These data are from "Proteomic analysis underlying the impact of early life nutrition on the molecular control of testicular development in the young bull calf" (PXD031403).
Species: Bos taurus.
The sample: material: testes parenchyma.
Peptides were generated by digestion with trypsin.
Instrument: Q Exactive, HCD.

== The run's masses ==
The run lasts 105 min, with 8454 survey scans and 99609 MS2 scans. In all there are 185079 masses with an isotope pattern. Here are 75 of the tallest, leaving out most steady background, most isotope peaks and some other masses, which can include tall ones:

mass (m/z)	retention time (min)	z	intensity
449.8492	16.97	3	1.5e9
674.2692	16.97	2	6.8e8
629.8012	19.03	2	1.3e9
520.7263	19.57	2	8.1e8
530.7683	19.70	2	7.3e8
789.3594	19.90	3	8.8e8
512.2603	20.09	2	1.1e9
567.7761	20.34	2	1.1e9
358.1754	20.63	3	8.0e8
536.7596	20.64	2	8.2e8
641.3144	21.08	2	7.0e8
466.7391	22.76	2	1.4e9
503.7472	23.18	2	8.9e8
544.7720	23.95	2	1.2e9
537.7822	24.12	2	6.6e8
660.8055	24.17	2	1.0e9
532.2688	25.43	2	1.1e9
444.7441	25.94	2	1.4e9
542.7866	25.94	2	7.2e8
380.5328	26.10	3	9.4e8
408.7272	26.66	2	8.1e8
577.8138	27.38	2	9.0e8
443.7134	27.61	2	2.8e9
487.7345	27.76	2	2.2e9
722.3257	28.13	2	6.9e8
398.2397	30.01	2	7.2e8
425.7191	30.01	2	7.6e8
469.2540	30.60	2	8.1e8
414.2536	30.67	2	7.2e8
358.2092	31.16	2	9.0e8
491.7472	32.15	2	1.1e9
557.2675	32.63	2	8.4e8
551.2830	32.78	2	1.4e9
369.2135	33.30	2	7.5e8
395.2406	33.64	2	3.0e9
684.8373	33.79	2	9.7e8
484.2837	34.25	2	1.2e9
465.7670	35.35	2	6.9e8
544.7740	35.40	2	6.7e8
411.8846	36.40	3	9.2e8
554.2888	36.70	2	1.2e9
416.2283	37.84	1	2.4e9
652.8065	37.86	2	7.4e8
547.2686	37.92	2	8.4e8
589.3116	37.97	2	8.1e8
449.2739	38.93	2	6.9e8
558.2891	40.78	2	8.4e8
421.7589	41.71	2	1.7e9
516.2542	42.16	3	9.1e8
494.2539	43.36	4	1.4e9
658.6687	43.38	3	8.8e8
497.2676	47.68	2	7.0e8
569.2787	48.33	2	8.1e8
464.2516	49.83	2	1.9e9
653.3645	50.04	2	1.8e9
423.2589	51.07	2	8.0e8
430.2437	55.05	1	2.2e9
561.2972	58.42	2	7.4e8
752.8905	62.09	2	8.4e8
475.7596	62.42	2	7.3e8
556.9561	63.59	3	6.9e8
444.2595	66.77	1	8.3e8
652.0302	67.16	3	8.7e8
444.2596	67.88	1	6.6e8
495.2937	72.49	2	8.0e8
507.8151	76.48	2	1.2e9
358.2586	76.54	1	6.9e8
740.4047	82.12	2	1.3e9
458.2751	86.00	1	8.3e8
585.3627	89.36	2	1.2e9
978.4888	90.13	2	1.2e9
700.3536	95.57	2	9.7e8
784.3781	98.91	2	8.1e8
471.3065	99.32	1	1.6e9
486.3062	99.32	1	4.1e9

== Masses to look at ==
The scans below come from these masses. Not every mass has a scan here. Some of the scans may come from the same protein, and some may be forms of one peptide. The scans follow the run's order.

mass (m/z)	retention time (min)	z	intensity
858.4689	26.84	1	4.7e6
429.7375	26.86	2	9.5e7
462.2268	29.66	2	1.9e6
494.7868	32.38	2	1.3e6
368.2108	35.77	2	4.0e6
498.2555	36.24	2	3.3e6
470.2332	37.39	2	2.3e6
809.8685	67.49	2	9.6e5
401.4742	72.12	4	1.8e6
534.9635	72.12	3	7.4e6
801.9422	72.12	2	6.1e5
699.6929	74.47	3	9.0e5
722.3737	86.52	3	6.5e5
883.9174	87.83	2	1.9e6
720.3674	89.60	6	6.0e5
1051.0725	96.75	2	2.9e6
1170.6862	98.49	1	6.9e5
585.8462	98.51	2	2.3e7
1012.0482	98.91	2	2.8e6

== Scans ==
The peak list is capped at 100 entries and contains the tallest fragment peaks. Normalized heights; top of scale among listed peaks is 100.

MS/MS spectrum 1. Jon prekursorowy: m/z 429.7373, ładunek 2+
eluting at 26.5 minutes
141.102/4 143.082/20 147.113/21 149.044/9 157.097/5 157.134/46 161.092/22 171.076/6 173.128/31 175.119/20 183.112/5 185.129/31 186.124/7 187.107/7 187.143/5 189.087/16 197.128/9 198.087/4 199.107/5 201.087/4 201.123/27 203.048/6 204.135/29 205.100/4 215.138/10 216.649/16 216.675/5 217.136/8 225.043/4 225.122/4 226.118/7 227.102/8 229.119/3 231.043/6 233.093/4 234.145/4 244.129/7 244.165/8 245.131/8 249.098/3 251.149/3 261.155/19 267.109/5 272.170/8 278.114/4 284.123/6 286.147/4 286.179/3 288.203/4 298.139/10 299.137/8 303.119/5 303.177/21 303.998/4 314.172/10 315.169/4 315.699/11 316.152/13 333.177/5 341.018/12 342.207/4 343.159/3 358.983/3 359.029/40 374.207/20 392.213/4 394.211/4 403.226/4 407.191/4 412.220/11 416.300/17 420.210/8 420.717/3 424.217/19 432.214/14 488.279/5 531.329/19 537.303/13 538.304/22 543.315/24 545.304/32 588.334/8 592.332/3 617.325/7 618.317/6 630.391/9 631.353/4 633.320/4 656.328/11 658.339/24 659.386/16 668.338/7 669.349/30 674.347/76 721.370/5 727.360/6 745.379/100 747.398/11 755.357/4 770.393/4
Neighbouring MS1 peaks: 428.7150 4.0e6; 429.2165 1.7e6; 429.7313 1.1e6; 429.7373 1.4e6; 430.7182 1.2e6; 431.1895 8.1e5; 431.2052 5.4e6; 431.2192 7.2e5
Possible identities:
  LAELEQR | 0.95
Protein: Vesicle-associated membrane protein 5 (VAMP5, Q2KHY2) (or a close relative)
Fragment matches: 157.134 (a_2), 175.119 (y_1), 185.129 (b_2), 286.147 (y_2-NH3), 286.179 (a_3), 303.177 (y_2), 314.172 (b_3), 545.304 (y_4), 674.347 (y_5), 745.379 (y_6)

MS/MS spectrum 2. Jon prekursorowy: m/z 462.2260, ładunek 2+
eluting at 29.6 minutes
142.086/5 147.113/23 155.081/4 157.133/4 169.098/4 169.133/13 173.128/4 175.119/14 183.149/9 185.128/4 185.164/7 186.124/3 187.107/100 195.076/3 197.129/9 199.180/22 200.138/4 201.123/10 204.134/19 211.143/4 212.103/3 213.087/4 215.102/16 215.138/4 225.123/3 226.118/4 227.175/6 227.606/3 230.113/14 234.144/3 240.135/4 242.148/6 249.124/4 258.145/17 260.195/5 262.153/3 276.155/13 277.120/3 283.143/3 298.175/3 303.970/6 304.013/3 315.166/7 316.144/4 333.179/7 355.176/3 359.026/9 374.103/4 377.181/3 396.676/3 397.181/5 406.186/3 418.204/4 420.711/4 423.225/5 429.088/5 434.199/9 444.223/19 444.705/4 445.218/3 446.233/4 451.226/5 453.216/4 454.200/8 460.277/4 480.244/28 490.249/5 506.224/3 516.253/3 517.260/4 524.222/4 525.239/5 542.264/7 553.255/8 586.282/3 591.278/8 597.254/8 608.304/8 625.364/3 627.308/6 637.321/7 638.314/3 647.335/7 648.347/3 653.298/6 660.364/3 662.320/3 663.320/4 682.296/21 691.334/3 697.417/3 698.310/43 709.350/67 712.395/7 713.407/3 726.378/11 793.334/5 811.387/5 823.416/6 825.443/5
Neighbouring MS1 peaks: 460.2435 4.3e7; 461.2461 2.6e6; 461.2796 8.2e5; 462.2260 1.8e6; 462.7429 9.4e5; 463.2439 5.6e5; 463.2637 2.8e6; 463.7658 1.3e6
Possible identities:
  DVTQFEGK | 0.99
Protein: Queuosine 5'-phosphate N-glycosylase/hydrolase (QNG1, Q1JP73)
Fragment matches: 147.113 (y_1), 186.124 (y_2-H2O), 187.107 (a_2), 204.134 (y_2), 215.102 (b_2), 315.166 (y_3-H2O), 333.179 (y_3), 355.176 (y_6++), 377.181 (internal-TQF), 453.216 (precursor-H2O++), 480.244 (y_4), 506.224 (internal-TQFE), 591.278 (b_5), 608.304 (y_5), 691.334 (y_6-H2O), 709.350 (y_6)

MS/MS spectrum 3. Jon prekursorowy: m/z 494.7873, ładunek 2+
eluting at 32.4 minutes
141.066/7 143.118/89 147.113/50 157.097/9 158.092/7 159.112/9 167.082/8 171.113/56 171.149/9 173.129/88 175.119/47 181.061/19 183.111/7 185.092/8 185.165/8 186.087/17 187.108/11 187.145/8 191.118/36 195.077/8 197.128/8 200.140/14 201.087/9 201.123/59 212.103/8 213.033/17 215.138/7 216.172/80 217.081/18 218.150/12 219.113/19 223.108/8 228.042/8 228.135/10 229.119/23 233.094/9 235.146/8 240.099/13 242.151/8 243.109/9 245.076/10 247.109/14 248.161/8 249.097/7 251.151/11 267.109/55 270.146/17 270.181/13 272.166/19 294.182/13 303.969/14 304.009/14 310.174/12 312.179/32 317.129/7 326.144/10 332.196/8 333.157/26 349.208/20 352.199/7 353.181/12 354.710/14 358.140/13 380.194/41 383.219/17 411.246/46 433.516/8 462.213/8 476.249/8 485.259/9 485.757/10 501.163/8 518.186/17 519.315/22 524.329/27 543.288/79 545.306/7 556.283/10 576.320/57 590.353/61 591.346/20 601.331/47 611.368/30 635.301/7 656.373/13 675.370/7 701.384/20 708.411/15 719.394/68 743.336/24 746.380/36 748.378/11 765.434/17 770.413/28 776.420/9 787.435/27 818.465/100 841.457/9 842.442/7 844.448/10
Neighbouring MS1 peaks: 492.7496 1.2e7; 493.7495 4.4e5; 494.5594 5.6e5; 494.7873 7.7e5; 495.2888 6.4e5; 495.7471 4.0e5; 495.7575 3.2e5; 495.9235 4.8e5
Possible identities:
  AVVEAGITTK | 0.99
Protein: Protein associated with LIN7 2, MAGUK p55 family member (PALS2, F1MU05)
Fragment matches: 143.118 (a_2), 147.113 (y_1), 171.113 (b_2), 242.151 (internal-AGI), 248.161 (y_2), 270.181 (b_3), 349.208 (y_3), 519.315 (y_5), 590.353 (y_6), 701.384 (y_7-H2O), 719.394 (y_7), 818.465 (y_8)
Looks chimeric with: FANLPNNAK (2+), giving 218.150 (y_2), 219.113 (b_2), 332.196 (y_3), 333.157 (b_3), 543.288 (y_5), 656.373 (y_6), 770.413 (y_7), 841.457 (y_8)

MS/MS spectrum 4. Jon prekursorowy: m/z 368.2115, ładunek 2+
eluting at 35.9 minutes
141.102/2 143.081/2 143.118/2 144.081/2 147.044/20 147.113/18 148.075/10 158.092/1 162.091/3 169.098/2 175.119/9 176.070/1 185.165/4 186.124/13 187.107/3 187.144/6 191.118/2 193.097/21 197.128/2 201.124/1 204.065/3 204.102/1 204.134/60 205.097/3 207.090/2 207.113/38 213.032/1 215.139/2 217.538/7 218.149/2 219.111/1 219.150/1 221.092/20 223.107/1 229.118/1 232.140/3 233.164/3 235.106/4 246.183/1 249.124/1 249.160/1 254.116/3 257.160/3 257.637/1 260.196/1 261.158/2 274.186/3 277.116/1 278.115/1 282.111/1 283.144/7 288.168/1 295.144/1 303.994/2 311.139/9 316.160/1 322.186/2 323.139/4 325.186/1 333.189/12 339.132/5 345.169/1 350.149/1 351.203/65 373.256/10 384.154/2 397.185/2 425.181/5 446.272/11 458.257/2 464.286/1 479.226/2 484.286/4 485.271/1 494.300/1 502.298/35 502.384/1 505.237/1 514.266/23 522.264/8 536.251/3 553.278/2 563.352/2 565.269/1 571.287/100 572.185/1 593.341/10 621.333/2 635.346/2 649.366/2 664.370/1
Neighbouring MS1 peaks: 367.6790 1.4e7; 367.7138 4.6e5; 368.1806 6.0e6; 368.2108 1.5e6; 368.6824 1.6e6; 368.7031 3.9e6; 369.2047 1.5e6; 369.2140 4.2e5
Possible identities:
  AAFLTGR | 0.90
Protein: Arylsulfatase L (ARSL, A0AAA9SHX7)
Fragment matches: 143.081 (b_2), 158.092 (y_1-NH3), 175.119 (y_1), 232.140 (y_2), 288.168 (y_5-H2O++), 316.160 (y_3-NH3), 333.189 (y_3), 446.272 (y_4), 593.341 (y_5)

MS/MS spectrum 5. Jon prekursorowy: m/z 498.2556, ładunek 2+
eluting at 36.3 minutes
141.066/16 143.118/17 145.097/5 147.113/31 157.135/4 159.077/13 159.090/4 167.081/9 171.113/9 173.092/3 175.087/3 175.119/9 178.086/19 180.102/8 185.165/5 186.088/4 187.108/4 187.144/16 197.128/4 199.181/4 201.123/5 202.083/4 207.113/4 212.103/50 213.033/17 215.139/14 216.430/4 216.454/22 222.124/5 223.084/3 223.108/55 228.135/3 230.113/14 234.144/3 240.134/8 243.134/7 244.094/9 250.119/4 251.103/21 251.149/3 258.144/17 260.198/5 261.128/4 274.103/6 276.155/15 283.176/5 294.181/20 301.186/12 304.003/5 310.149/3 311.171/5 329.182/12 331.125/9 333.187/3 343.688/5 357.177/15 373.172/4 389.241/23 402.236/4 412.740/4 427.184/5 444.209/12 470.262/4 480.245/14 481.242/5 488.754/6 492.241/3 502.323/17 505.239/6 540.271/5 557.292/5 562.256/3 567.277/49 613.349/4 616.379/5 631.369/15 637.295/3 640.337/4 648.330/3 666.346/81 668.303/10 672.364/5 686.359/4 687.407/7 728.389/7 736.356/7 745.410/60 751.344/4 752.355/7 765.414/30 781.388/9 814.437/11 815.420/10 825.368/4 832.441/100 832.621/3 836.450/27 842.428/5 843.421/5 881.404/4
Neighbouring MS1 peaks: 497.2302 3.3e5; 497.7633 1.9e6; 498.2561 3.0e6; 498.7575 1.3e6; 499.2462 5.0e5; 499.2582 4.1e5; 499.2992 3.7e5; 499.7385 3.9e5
Possible identities:
  YSNELLEK | 0.99
Protein: Queuosine 5'-phosphate N-glycosylase/hydrolase (QNG1, Q1JP73)
Fragment matches: 147.113 (y_1), 223.108 (a_2), 251.103 (b_2), 258.144 (y_2-H2O), 276.155 (y_2), 331.125 (internal-SNE), 357.177 (internal-NEL), 389.241 (y_3), 444.209 (internal-SNEL), 470.262 (internal-NELL), 502.323 (y_4), 613.349 (y_5-H2O), 631.369 (y_5), 728.389 (y_6-NH3), 745.410 (y_6), 814.437 (y_7-H2O), 815.420 (y_7-NH3), 832.441 (y_7)
Looks chimeric with: GTAVVSGEFK (2+), giving 159.077 (b_2), 230.113 (b_3), 294.181 (y_2), 329.182 (b_4), 480.245 (y_4), 567.277 (y_5), 666.346 (y_6), 765.414 (y_7), 836.450 (y_8)

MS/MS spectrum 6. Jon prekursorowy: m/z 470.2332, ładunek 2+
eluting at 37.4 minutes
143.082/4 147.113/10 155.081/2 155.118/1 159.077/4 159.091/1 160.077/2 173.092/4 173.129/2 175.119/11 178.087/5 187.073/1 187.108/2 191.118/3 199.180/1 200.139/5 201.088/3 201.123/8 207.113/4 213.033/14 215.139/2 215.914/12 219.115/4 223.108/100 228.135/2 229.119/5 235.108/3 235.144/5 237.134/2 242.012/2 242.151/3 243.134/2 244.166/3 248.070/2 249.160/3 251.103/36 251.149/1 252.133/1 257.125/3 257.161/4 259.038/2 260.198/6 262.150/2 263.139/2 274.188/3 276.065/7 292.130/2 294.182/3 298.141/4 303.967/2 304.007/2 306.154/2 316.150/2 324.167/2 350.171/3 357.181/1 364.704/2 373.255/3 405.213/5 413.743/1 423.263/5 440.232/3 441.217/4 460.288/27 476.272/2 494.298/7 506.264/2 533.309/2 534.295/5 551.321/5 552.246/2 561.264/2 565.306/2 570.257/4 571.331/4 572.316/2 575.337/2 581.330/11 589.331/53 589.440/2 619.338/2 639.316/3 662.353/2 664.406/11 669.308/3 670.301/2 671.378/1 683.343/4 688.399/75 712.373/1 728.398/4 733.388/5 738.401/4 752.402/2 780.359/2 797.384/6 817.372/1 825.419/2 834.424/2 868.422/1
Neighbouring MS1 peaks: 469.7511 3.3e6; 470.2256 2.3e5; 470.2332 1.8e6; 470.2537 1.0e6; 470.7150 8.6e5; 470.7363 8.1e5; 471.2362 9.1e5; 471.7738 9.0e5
Possible identities:
  AANLEM[Oxidation]FK | 0.90
Protein: GATA zinc finger domain containing 2B (GATAD2B, E1BDU9)
Fragment matches: 143.082 (b_2), 147.113 (y_1), 257.125 (b_3), 294.182 (y_2), 441.217 (y_3), 506.264 (y_4-CH4SO), 552.246 (y_4-H2O), 570.257 (y_4), 683.343 (y_5), 733.388 (y_6-CH4SO), 780.359 (y_6-NH3), 797.384 (y_6), 868.422 (y_7)

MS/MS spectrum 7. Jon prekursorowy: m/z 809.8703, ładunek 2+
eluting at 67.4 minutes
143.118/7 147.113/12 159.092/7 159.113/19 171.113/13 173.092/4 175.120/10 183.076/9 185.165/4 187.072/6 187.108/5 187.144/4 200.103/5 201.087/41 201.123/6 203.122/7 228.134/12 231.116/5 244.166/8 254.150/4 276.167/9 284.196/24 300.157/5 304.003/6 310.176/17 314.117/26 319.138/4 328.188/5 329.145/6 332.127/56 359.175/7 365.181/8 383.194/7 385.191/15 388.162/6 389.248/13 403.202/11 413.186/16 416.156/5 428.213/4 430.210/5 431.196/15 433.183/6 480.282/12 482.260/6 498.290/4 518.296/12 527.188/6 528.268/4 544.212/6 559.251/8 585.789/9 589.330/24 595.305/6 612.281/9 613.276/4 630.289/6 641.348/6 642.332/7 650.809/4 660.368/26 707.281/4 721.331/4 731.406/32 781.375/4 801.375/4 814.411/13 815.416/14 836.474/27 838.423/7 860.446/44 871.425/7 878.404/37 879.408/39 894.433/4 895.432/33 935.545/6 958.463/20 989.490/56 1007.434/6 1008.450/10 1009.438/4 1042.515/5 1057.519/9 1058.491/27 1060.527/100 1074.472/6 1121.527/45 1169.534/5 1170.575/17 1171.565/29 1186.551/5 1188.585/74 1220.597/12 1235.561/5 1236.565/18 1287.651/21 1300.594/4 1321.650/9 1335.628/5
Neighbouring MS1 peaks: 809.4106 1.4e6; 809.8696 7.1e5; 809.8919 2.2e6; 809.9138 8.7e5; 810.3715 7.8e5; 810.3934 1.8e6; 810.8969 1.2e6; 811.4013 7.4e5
Possible identities:
  FGNNQYGGWN[Deamidated]GIYK | 0.90
Protein: Arylsulfatase L (ARSL, A0AAA9SHX7)
Fragment matches: 147.113 (y_1), 159.092 (imm. W), 310.176 (y_2), 319.138 (b_3), 416.156 (b_4-NH3), 433.183 (b_4), 480.282 (y_4), 544.212 (b_5-NH3), 595.305 (y_5), 650.809 (y_11++), 707.281 (b_6-NH3), 878.404 (y_8-NH3), 879.408 (y_8-NH3 iso1), 895.432 (y_8), 1058.491 (y_9), 1169.534 (y_10-NH3), 1186.551 (y_10), 1300.594 (y_11)

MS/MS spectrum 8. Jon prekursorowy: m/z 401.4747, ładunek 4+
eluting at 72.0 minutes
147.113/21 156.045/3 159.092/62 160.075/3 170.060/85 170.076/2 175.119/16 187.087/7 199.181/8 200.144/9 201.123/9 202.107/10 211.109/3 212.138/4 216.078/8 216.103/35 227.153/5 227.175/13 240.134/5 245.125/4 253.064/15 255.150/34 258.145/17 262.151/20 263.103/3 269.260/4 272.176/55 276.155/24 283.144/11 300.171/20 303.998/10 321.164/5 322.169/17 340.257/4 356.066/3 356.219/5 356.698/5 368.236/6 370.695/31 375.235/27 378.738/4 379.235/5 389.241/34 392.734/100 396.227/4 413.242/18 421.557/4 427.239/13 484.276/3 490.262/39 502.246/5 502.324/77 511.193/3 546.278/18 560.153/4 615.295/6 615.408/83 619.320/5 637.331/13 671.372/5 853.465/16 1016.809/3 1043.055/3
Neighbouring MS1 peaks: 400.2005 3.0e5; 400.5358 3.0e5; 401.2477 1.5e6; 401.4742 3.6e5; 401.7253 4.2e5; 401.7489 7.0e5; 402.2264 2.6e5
Possible identities:
  VTHHAPPLLFDLSR | 0.99
Protein: Arylsulfatase L (ARSL, A0AAA9SHX7)
Fragment matches: 175.119 (y_1), 201.123 (b_2), 245.125 (y_2-NH3), 262.151 (y_2), 322.169 (b_6++), 370.695 (b_7++), 375.235 (y_3), 379.235 (internal-APPL), 427.239 (b_8++), 490.262 (y_4), 546.278 (b_5), 619.320 (y_5-H2O), 637.331 (y_5), 671.372 (b_12++), 853.465 (b_8)

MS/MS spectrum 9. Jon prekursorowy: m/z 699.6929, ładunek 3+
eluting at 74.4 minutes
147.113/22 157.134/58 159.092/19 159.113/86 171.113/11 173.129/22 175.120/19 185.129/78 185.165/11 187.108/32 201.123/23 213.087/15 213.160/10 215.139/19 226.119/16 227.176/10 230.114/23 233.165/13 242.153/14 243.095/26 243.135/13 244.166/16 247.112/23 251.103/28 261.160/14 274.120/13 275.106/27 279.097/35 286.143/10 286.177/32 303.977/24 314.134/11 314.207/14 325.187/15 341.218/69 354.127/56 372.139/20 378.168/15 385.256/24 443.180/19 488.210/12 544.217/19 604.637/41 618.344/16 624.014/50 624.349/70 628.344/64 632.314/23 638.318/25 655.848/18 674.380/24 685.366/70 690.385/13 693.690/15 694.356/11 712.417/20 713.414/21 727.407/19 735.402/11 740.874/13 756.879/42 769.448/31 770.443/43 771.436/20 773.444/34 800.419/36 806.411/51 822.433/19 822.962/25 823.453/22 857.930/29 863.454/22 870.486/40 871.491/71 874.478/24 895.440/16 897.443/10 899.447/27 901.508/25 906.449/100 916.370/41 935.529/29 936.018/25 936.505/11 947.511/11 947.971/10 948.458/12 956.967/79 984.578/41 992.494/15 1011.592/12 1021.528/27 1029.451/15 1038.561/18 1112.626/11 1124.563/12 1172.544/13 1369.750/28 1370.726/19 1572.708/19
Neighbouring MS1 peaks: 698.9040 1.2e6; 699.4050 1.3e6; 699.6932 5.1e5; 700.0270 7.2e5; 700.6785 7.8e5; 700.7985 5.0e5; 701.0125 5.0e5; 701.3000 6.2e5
Possible identities:
  ALTPDTEPSFHQVVETVAR | 0.99
Protein: Arylsulfatase L (ARSL, A0AAA9SHX7)
Fragment matches: 157.134 (a_2), 175.120 (y_1), 185.129 (b_2), 286.177 (b_3), 314.134 (internal-TPD), 443.180 (internal-PDTE), 604.637 (y_16+++), 638.318 (y_17+++), 674.380 (y_6), 685.366 (y_12++), 693.690 (precursor-H2O+++), 740.874 (y_13-H2O++), 773.444 (y_7), 800.419 (y_14++), 857.930 (y_15++), 897.443 (y_16-H2O++), 901.508 (y_8), 906.449 (y_16++), 947.971 (y_17-H2O++), 948.458 (y_17-NH3++), 956.967 (y_17++), 1021.528 (y_9-NH3), 1038.561 (y_9)

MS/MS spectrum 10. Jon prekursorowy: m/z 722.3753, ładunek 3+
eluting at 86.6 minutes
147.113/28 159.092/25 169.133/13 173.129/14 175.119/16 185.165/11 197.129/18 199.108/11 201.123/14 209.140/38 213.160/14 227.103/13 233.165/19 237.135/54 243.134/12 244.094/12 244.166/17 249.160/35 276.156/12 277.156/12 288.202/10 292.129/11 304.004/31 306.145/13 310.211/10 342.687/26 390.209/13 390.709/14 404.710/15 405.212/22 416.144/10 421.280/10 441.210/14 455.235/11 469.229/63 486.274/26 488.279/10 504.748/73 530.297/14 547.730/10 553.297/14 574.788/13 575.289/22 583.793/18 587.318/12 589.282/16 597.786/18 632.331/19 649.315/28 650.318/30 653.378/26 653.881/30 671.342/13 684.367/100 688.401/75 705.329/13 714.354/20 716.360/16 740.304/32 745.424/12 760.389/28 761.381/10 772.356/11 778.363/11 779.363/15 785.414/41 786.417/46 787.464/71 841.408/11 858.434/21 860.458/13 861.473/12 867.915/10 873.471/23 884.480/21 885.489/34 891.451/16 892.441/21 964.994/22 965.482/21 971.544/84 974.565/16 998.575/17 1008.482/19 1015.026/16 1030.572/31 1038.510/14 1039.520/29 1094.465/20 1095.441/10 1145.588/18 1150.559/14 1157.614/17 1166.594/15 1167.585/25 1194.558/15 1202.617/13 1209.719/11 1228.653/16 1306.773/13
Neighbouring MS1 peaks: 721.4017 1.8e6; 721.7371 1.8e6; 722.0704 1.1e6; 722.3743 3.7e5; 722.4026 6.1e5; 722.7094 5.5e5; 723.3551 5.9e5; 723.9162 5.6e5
Possible identities:
  HVTLYGHEAWPEELAALTK | 0.90
Protein: NBAS subunit of NRZ tethering complex (NBAS, A0A3Q1MF39)
Fragment matches: 147.113 (y_1), 159.092 (imm. W), 209.140 (a_2), 237.135 (b_2), 404.710 (b_7++), 469.229 (b_8++), 486.274 (y_9++), 504.748 (b_9++), 597.786 (b_10++), 671.342 (b_6), 716.360 (precursor-H2O+++), 964.994 (y_17++), 971.544 (y_9), 1008.482 (b_9), 1157.614 (y_10), 1194.558 (b_10), 1228.653 (y_11)
Looks chimeric with: AGDGDGWVSLAELR (2+), giving 175.119 (y_1), 244.094 (b_3), 288.202 (y_2), 416.144 (b_5), 488.279 (y_4), 688.401 (y_6), 787.464 (y_7), 1030.572 (y_9), 1145.588 (y_10), 1202.617 (y_11)

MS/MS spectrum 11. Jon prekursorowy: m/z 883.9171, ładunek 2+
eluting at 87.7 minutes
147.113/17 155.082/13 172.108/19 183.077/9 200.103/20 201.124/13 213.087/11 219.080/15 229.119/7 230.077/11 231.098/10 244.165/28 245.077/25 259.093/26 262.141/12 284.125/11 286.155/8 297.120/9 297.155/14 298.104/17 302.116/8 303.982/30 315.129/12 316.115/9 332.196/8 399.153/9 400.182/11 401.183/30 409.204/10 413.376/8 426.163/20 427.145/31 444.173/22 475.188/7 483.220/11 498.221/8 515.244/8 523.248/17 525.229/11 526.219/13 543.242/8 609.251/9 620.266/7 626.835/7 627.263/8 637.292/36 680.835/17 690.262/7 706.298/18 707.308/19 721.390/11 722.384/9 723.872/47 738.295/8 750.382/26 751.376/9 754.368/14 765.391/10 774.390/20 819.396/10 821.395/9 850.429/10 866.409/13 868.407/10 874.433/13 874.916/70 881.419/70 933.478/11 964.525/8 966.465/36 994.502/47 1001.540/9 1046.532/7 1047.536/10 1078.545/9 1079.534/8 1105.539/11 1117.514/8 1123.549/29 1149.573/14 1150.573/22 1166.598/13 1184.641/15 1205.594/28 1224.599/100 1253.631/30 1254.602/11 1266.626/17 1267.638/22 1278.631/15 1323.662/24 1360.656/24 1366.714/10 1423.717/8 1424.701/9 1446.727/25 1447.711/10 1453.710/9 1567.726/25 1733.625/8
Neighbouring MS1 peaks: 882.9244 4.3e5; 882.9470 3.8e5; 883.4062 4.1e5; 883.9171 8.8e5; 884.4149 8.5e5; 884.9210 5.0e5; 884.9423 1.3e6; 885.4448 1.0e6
Possible identities:
  QADEVTEIMLNNFDK | 0.99
Protein: Vesicle-associated membrane protein 5 (VAMP5, Q2KHY2)
Fragment matches: 147.113 (y_1), 172.108 (a_2), 183.077 (b_2-NH3), 200.103 (b_2), 201.124 (internal-VT), 213.087 (internal-TE-H2O), 229.119 (internal-EV), 231.098 (internal-TE), 245.077 (internal-DE), 262.141 (y_2), 297.120 (b_3-H2O), 298.104 (b_3-NH3), 315.129 (b_3), 316.115 (internal-ADE), 409.204 (y_3), 426.163 (b_4-H2O), 427.145 (b_4-NH3), 444.173 (b_4), 515.244 (a_5), 523.248 (y_4), 525.229 (b_5-H2O), 526.219 (b_5-NH3), 543.242 (b_5), 620.266 (y_5-NH3), 627.263 (b_6-NH3), 637.292 (y_5), 750.382 (y_6), 868.407 (b_8-H2O), 874.916 (precursor-H2O++), 881.419 (y_7), 994.502 (y_8), 1105.539 (y_9-H2O), 1123.549 (y_9), 1224.599 (y_10), 1323.662 (y_11), 1567.726 (y_13)

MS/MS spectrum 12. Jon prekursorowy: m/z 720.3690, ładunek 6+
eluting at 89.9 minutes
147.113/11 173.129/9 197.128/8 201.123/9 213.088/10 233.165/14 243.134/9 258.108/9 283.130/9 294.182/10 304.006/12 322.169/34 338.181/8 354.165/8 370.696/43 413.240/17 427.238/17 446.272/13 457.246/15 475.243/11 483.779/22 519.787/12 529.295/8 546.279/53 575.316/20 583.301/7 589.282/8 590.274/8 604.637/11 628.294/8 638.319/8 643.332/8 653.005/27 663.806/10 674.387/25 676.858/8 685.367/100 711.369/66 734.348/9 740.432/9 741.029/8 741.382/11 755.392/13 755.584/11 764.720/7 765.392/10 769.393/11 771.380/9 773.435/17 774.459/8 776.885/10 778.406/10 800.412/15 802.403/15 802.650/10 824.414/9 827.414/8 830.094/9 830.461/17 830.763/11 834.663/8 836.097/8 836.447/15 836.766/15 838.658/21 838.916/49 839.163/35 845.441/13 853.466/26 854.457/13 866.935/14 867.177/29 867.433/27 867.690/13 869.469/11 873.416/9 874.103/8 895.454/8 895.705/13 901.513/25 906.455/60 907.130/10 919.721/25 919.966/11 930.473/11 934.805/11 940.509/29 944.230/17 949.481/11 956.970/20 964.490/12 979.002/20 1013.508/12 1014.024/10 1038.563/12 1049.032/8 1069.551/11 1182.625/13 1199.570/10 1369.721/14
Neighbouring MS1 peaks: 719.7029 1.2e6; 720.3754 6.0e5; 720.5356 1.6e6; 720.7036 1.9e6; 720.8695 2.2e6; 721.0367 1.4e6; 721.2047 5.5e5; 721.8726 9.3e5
Relative to scan 9, the neutral mass is about 2220.11 Da heavier. Shared peaks include that scan's y_8, y_9, y_12++, y_14++, y_16++, y_16+++, y_17++ and y_17+++.
Possible identities:
  VTHHAPPLLFDLSRDPSEAHALTPDTEPSFHQVVETVAR | 0.99
Protein: Arylsulfatase L (ARSL, A0AAA9SHX7)
Fragment matches: 173.129 (a_2), 201.123 (b_2), 213.088 (internal-DP), 322.169 (b_6++), 338.181 (b_3), 370.696 (b_7++), 427.238 (b_8++), 446.272 (y_4), 457.246 (y_12+++), 475.243 (b_4), 483.779 (b_9++), 519.787 (y_9++), 546.279 (b_5), 575.316 (y_5), 604.637 (y_16+++), 638.319 (y_17+++), 643.332 (b_6), 674.387 (y_6), 676.858 (y_12-NH3++), 685.367 (y_12++), 741.382 (y_13-NH3++), 764.720 (b_21+++), 800.412 (y_14++), 836.097 (b_23+++), 853.466 (b_8), 901.513 (y_8), 906.455 (y_16++), 956.970 (y_17++), 1013.508 (y_18++), 1038.563 (y_9), 1049.032 (y_19++), 1369.721 (y_12)

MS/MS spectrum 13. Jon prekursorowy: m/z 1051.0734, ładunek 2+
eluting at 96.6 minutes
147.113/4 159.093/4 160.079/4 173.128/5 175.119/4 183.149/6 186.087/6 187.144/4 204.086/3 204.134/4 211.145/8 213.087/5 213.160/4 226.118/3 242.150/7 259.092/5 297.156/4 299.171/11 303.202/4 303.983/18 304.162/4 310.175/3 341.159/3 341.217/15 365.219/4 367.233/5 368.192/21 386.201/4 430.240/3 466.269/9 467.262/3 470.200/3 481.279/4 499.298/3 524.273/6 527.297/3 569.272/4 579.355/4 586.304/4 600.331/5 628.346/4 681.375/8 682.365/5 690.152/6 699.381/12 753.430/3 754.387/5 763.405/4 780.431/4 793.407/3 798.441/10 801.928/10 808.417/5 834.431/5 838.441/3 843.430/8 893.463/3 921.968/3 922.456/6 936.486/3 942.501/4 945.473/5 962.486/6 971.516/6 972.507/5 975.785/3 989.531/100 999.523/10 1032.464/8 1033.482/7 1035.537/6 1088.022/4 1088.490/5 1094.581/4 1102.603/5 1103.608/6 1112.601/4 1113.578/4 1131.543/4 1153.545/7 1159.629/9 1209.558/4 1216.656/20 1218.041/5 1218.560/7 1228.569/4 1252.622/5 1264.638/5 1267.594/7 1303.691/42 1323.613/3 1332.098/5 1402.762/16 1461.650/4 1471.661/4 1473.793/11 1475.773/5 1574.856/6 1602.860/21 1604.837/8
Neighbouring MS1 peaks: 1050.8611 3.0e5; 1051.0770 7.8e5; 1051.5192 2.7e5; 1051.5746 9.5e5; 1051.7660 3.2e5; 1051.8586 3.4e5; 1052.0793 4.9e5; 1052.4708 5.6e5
Possible identities:
  VLQWTAVSGGLPPSEITFAK | 0.99
Protein: Arylsulfatase L (ARSL, A0AAA9SHX7)
Fragment matches: 147.113 (y_1), 159.093 (imm. W), 183.149 (internal-LP-CO), 211.145 (internal-LP), 213.160 (b_2), 242.150 (internal-LQ), 341.217 (b_3), 365.219 (y_3), 466.269 (y_4), 524.273 (internal-PPSEI), 527.297 (b_4), 579.355 (y_5), 628.346 (b_5), 681.375 (b_6-H2O), 682.365 (b_6-NH3), 699.381 (b_6), 780.431 (b_7-H2O), 798.441 (b_7), 936.486 (y_18-NH3++), 942.501 (b_9), 971.516 (y_9-H2O), 972.507 (y_9-NH3), 989.531 (y_9), 999.523 (b_10), 1102.603 (y_10), 1103.608 (y_10 iso1), 1112.601 (b_11), 1159.629 (y_11), 1216.656 (y_12), 1303.691 (y_13), 1402.762 (y_14), 1473.793 (y_15), 1574.856 (y_16)

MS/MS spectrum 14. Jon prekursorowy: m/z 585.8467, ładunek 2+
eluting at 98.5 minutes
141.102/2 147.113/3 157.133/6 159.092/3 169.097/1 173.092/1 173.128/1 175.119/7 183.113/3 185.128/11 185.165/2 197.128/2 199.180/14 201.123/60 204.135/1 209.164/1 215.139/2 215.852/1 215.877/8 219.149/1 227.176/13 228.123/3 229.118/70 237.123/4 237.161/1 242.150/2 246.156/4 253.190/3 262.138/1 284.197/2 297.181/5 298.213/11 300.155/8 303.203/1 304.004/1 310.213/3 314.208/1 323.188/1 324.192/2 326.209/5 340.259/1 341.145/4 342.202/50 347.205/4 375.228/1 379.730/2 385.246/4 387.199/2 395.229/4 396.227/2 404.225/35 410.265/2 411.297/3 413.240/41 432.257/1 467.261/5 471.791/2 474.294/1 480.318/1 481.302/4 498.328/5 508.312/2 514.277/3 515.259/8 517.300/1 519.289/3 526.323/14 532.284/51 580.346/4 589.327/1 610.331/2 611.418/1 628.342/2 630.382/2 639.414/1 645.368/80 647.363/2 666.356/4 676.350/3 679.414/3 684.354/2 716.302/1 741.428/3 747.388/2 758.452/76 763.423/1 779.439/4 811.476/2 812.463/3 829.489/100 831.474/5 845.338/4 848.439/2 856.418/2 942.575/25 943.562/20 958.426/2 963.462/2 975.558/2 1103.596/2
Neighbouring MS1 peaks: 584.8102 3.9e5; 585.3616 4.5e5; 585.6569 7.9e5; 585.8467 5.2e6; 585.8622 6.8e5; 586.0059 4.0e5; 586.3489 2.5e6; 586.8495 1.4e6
Possible identities:
  DLLALLQGTAR | 0.99
Protein: Arylsulfatase L (ARSL, A0AAA9SHX7)
Fragment matches: 157.133 (internal-LA-CO), 173.092 (internal-TA), 175.119 (y_1), 185.128 (internal-LA), 201.123 (a_2), 229.118 (b_2), 242.150 (internal-LQ), 246.156 (y_2), 298.213 (internal-LLA), 314.208 (a_3), 323.188 (y_6++), 324.192 (b_3-H2O), 342.202 (b_3), 347.205 (y_3), 379.730 (y_7++), 385.246 (a_4), 387.199 (y_4-NH3), 395.229 (b_4-H2O), 404.225 (y_4), 413.240 (b_4), 471.791 (y_9++), 498.328 (a_5), 508.312 (b_5-H2O), 514.277 (y_5-H2O), 515.259 (y_5-NH3), 526.323 (b_5), 532.284 (y_5), 628.342 (y_6-NH3), 639.414 (b_6), 645.368 (y_6), 741.428 (y_7-NH3), 758.452 (y_7), 811.476 (y_8-H2O), 812.463 (y_8-NH3), 829.489 (y_8), 942.575 (y_9)
Looks chimeric with: ILLAELEQLK (2+), giving 147.113 (y_1), 227.176 (b_2), 340.259 (b_3), 411.297 (b_4), 517.300 (y_4), 630.382 (y_5)

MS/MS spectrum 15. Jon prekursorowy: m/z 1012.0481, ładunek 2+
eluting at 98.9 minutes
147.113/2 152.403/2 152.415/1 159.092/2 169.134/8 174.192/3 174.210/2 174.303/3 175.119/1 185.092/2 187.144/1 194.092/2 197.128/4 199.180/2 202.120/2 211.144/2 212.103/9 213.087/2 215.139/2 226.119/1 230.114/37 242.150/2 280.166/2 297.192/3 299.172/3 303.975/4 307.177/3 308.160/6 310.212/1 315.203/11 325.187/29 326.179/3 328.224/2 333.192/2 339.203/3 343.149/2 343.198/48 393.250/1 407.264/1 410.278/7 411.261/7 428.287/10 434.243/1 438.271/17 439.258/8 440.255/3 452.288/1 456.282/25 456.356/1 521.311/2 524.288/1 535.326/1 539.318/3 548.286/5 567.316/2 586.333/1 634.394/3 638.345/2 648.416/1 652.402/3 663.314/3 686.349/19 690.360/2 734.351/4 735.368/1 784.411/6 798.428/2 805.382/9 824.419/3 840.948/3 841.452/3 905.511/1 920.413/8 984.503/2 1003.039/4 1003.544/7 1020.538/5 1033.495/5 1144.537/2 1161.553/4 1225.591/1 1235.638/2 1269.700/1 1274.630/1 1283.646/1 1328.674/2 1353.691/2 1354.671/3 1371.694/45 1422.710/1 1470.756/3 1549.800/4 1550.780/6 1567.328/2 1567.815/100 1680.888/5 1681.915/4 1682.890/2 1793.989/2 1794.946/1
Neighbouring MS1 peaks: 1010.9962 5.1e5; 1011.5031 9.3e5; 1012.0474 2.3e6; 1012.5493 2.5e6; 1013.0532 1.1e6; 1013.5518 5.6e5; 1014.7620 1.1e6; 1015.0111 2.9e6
Possible identities:
  QTLIPVPLQLDAADNTWK | 0.99
Protein: Arylsulfatase L (ARSL, A0AAA9SHX7)
Fragment matches: 147.113 (y_1), 159.092 (imm. W), 169.134 (internal-PV-CO), 187.144 (internal-TL-CO), 197.128 (internal-PV), 202.120 (a_2), 211.144 (internal-IP), 212.103 (b_2-H2O), 213.087 (b_2-NH3), 215.139 (internal-TL), 230.114 (b_2), 242.150 (internal-LQ), 310.212 (internal-IPV), 315.203 (a_3), 325.187 (b_3-H2O), 328.224 (internal-TLI), 333.192 (y_2), 339.203 (internal-PLQ), 343.198 (b_3), 407.264 (internal-IPVP), 428.287 (a_4), 434.243 (y_3), 438.271 (b_4-H2O), 439.258 (b_4-NH3), 452.288 (internal-PLQL), 456.282 (b_4), 535.326 (b_5-H2O), 548.286 (y_4), 567.316 (internal-PLQLD), 634.394 (b_6-H2O), 652.402 (b_6), 663.314 (y_5), 686.349 (y_12++), 734.351 (y_6), 784.411 (y_14++), 805.382 (y_7), 840.948 (y_15++), 841.452 (y_15++ iso1), 920.413 (y_8), 1003.039 (precursor-H2O++), 1003.544 (precursor-NH3++), 1033.495 (y_9), 1144.537 (y_10-NH3), 1161.553 (y_10), 1274.630 (y_11), 1353.691 (y_12-H2O), 1354.671 (y_12-NH3), 1371.694 (y_12), 1470.756 (y_13), 1549.800 (y_14-H2O), 1550.780 (y_14-NH3), 1567.815 (y_14), 1680.888 (y_15), 1793.989 (y_16)

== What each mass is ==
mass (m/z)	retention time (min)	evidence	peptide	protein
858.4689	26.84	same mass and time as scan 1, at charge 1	LAELEQR	VAMP5 (or a close relative)
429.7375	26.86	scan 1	LAELEQR	VAMP5 (or a close relative)
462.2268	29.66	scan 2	DVTQFEGK	QNG1
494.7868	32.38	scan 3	AVVEAGITTK	PALS2
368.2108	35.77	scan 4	AAFLTGR	ARSL
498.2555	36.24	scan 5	YSNELLEK	QNG1
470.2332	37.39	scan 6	AANLEM[Oxidation]FK	GATAD2B
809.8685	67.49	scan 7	FGNNQYGGWN[Deamidated]GIYK	ARSL
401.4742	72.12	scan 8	VTHHAPPLLFDLSR	ARSL
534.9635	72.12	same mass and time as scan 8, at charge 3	VTHHAPPLLFDLSR	ARSL
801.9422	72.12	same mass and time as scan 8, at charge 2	VTHHAPPLLFDLSR	ARSL
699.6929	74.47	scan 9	ALTPDTEPSFHQVVETVAR	ARSL
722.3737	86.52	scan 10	HVTLYGHEAWPEELAALTK	NBAS
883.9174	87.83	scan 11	QADEVTEIMLNNFDK	VAMP5
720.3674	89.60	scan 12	VTHHAPPLLFDLSRDPSEAHALTPDTEPSFHQVVETVAR	ARSL
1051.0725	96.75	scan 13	VLQWTAVSGGLPPSEITFAK	ARSL
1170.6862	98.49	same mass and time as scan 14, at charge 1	DLLALLQGTAR	ARSL
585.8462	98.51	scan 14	DLLALLQGTAR	ARSL
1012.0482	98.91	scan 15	QTLIPVPLQLDAADNTWK	ARSL

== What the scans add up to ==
- Scans 1 and 11: 2 peptides of Vesicle-associated membrane protein 5 (VAMP5, Q2KHY2). These scans cover residues 12-26 and 34-40 of its 116 residues. 1 of the peptides could also come from a close relative.
- Scans 2 and 5: 2 peptides of Queuosine 5'-phosphate N-glycosylase/hydrolase (QNG1, Q1JP73). These scans cover residues 194-201 and 254-261 of its 341 residues.
- Scans 4, 7, 8, 9, 12, 13, 14 and 15: 8 peptides of Arylsulfatase L (ARSL, A0AAA9SHX7). These scans cover residues 87-93, 108-127, 359-372, 433-443, 502-540 and 547-564 of its 586 residues.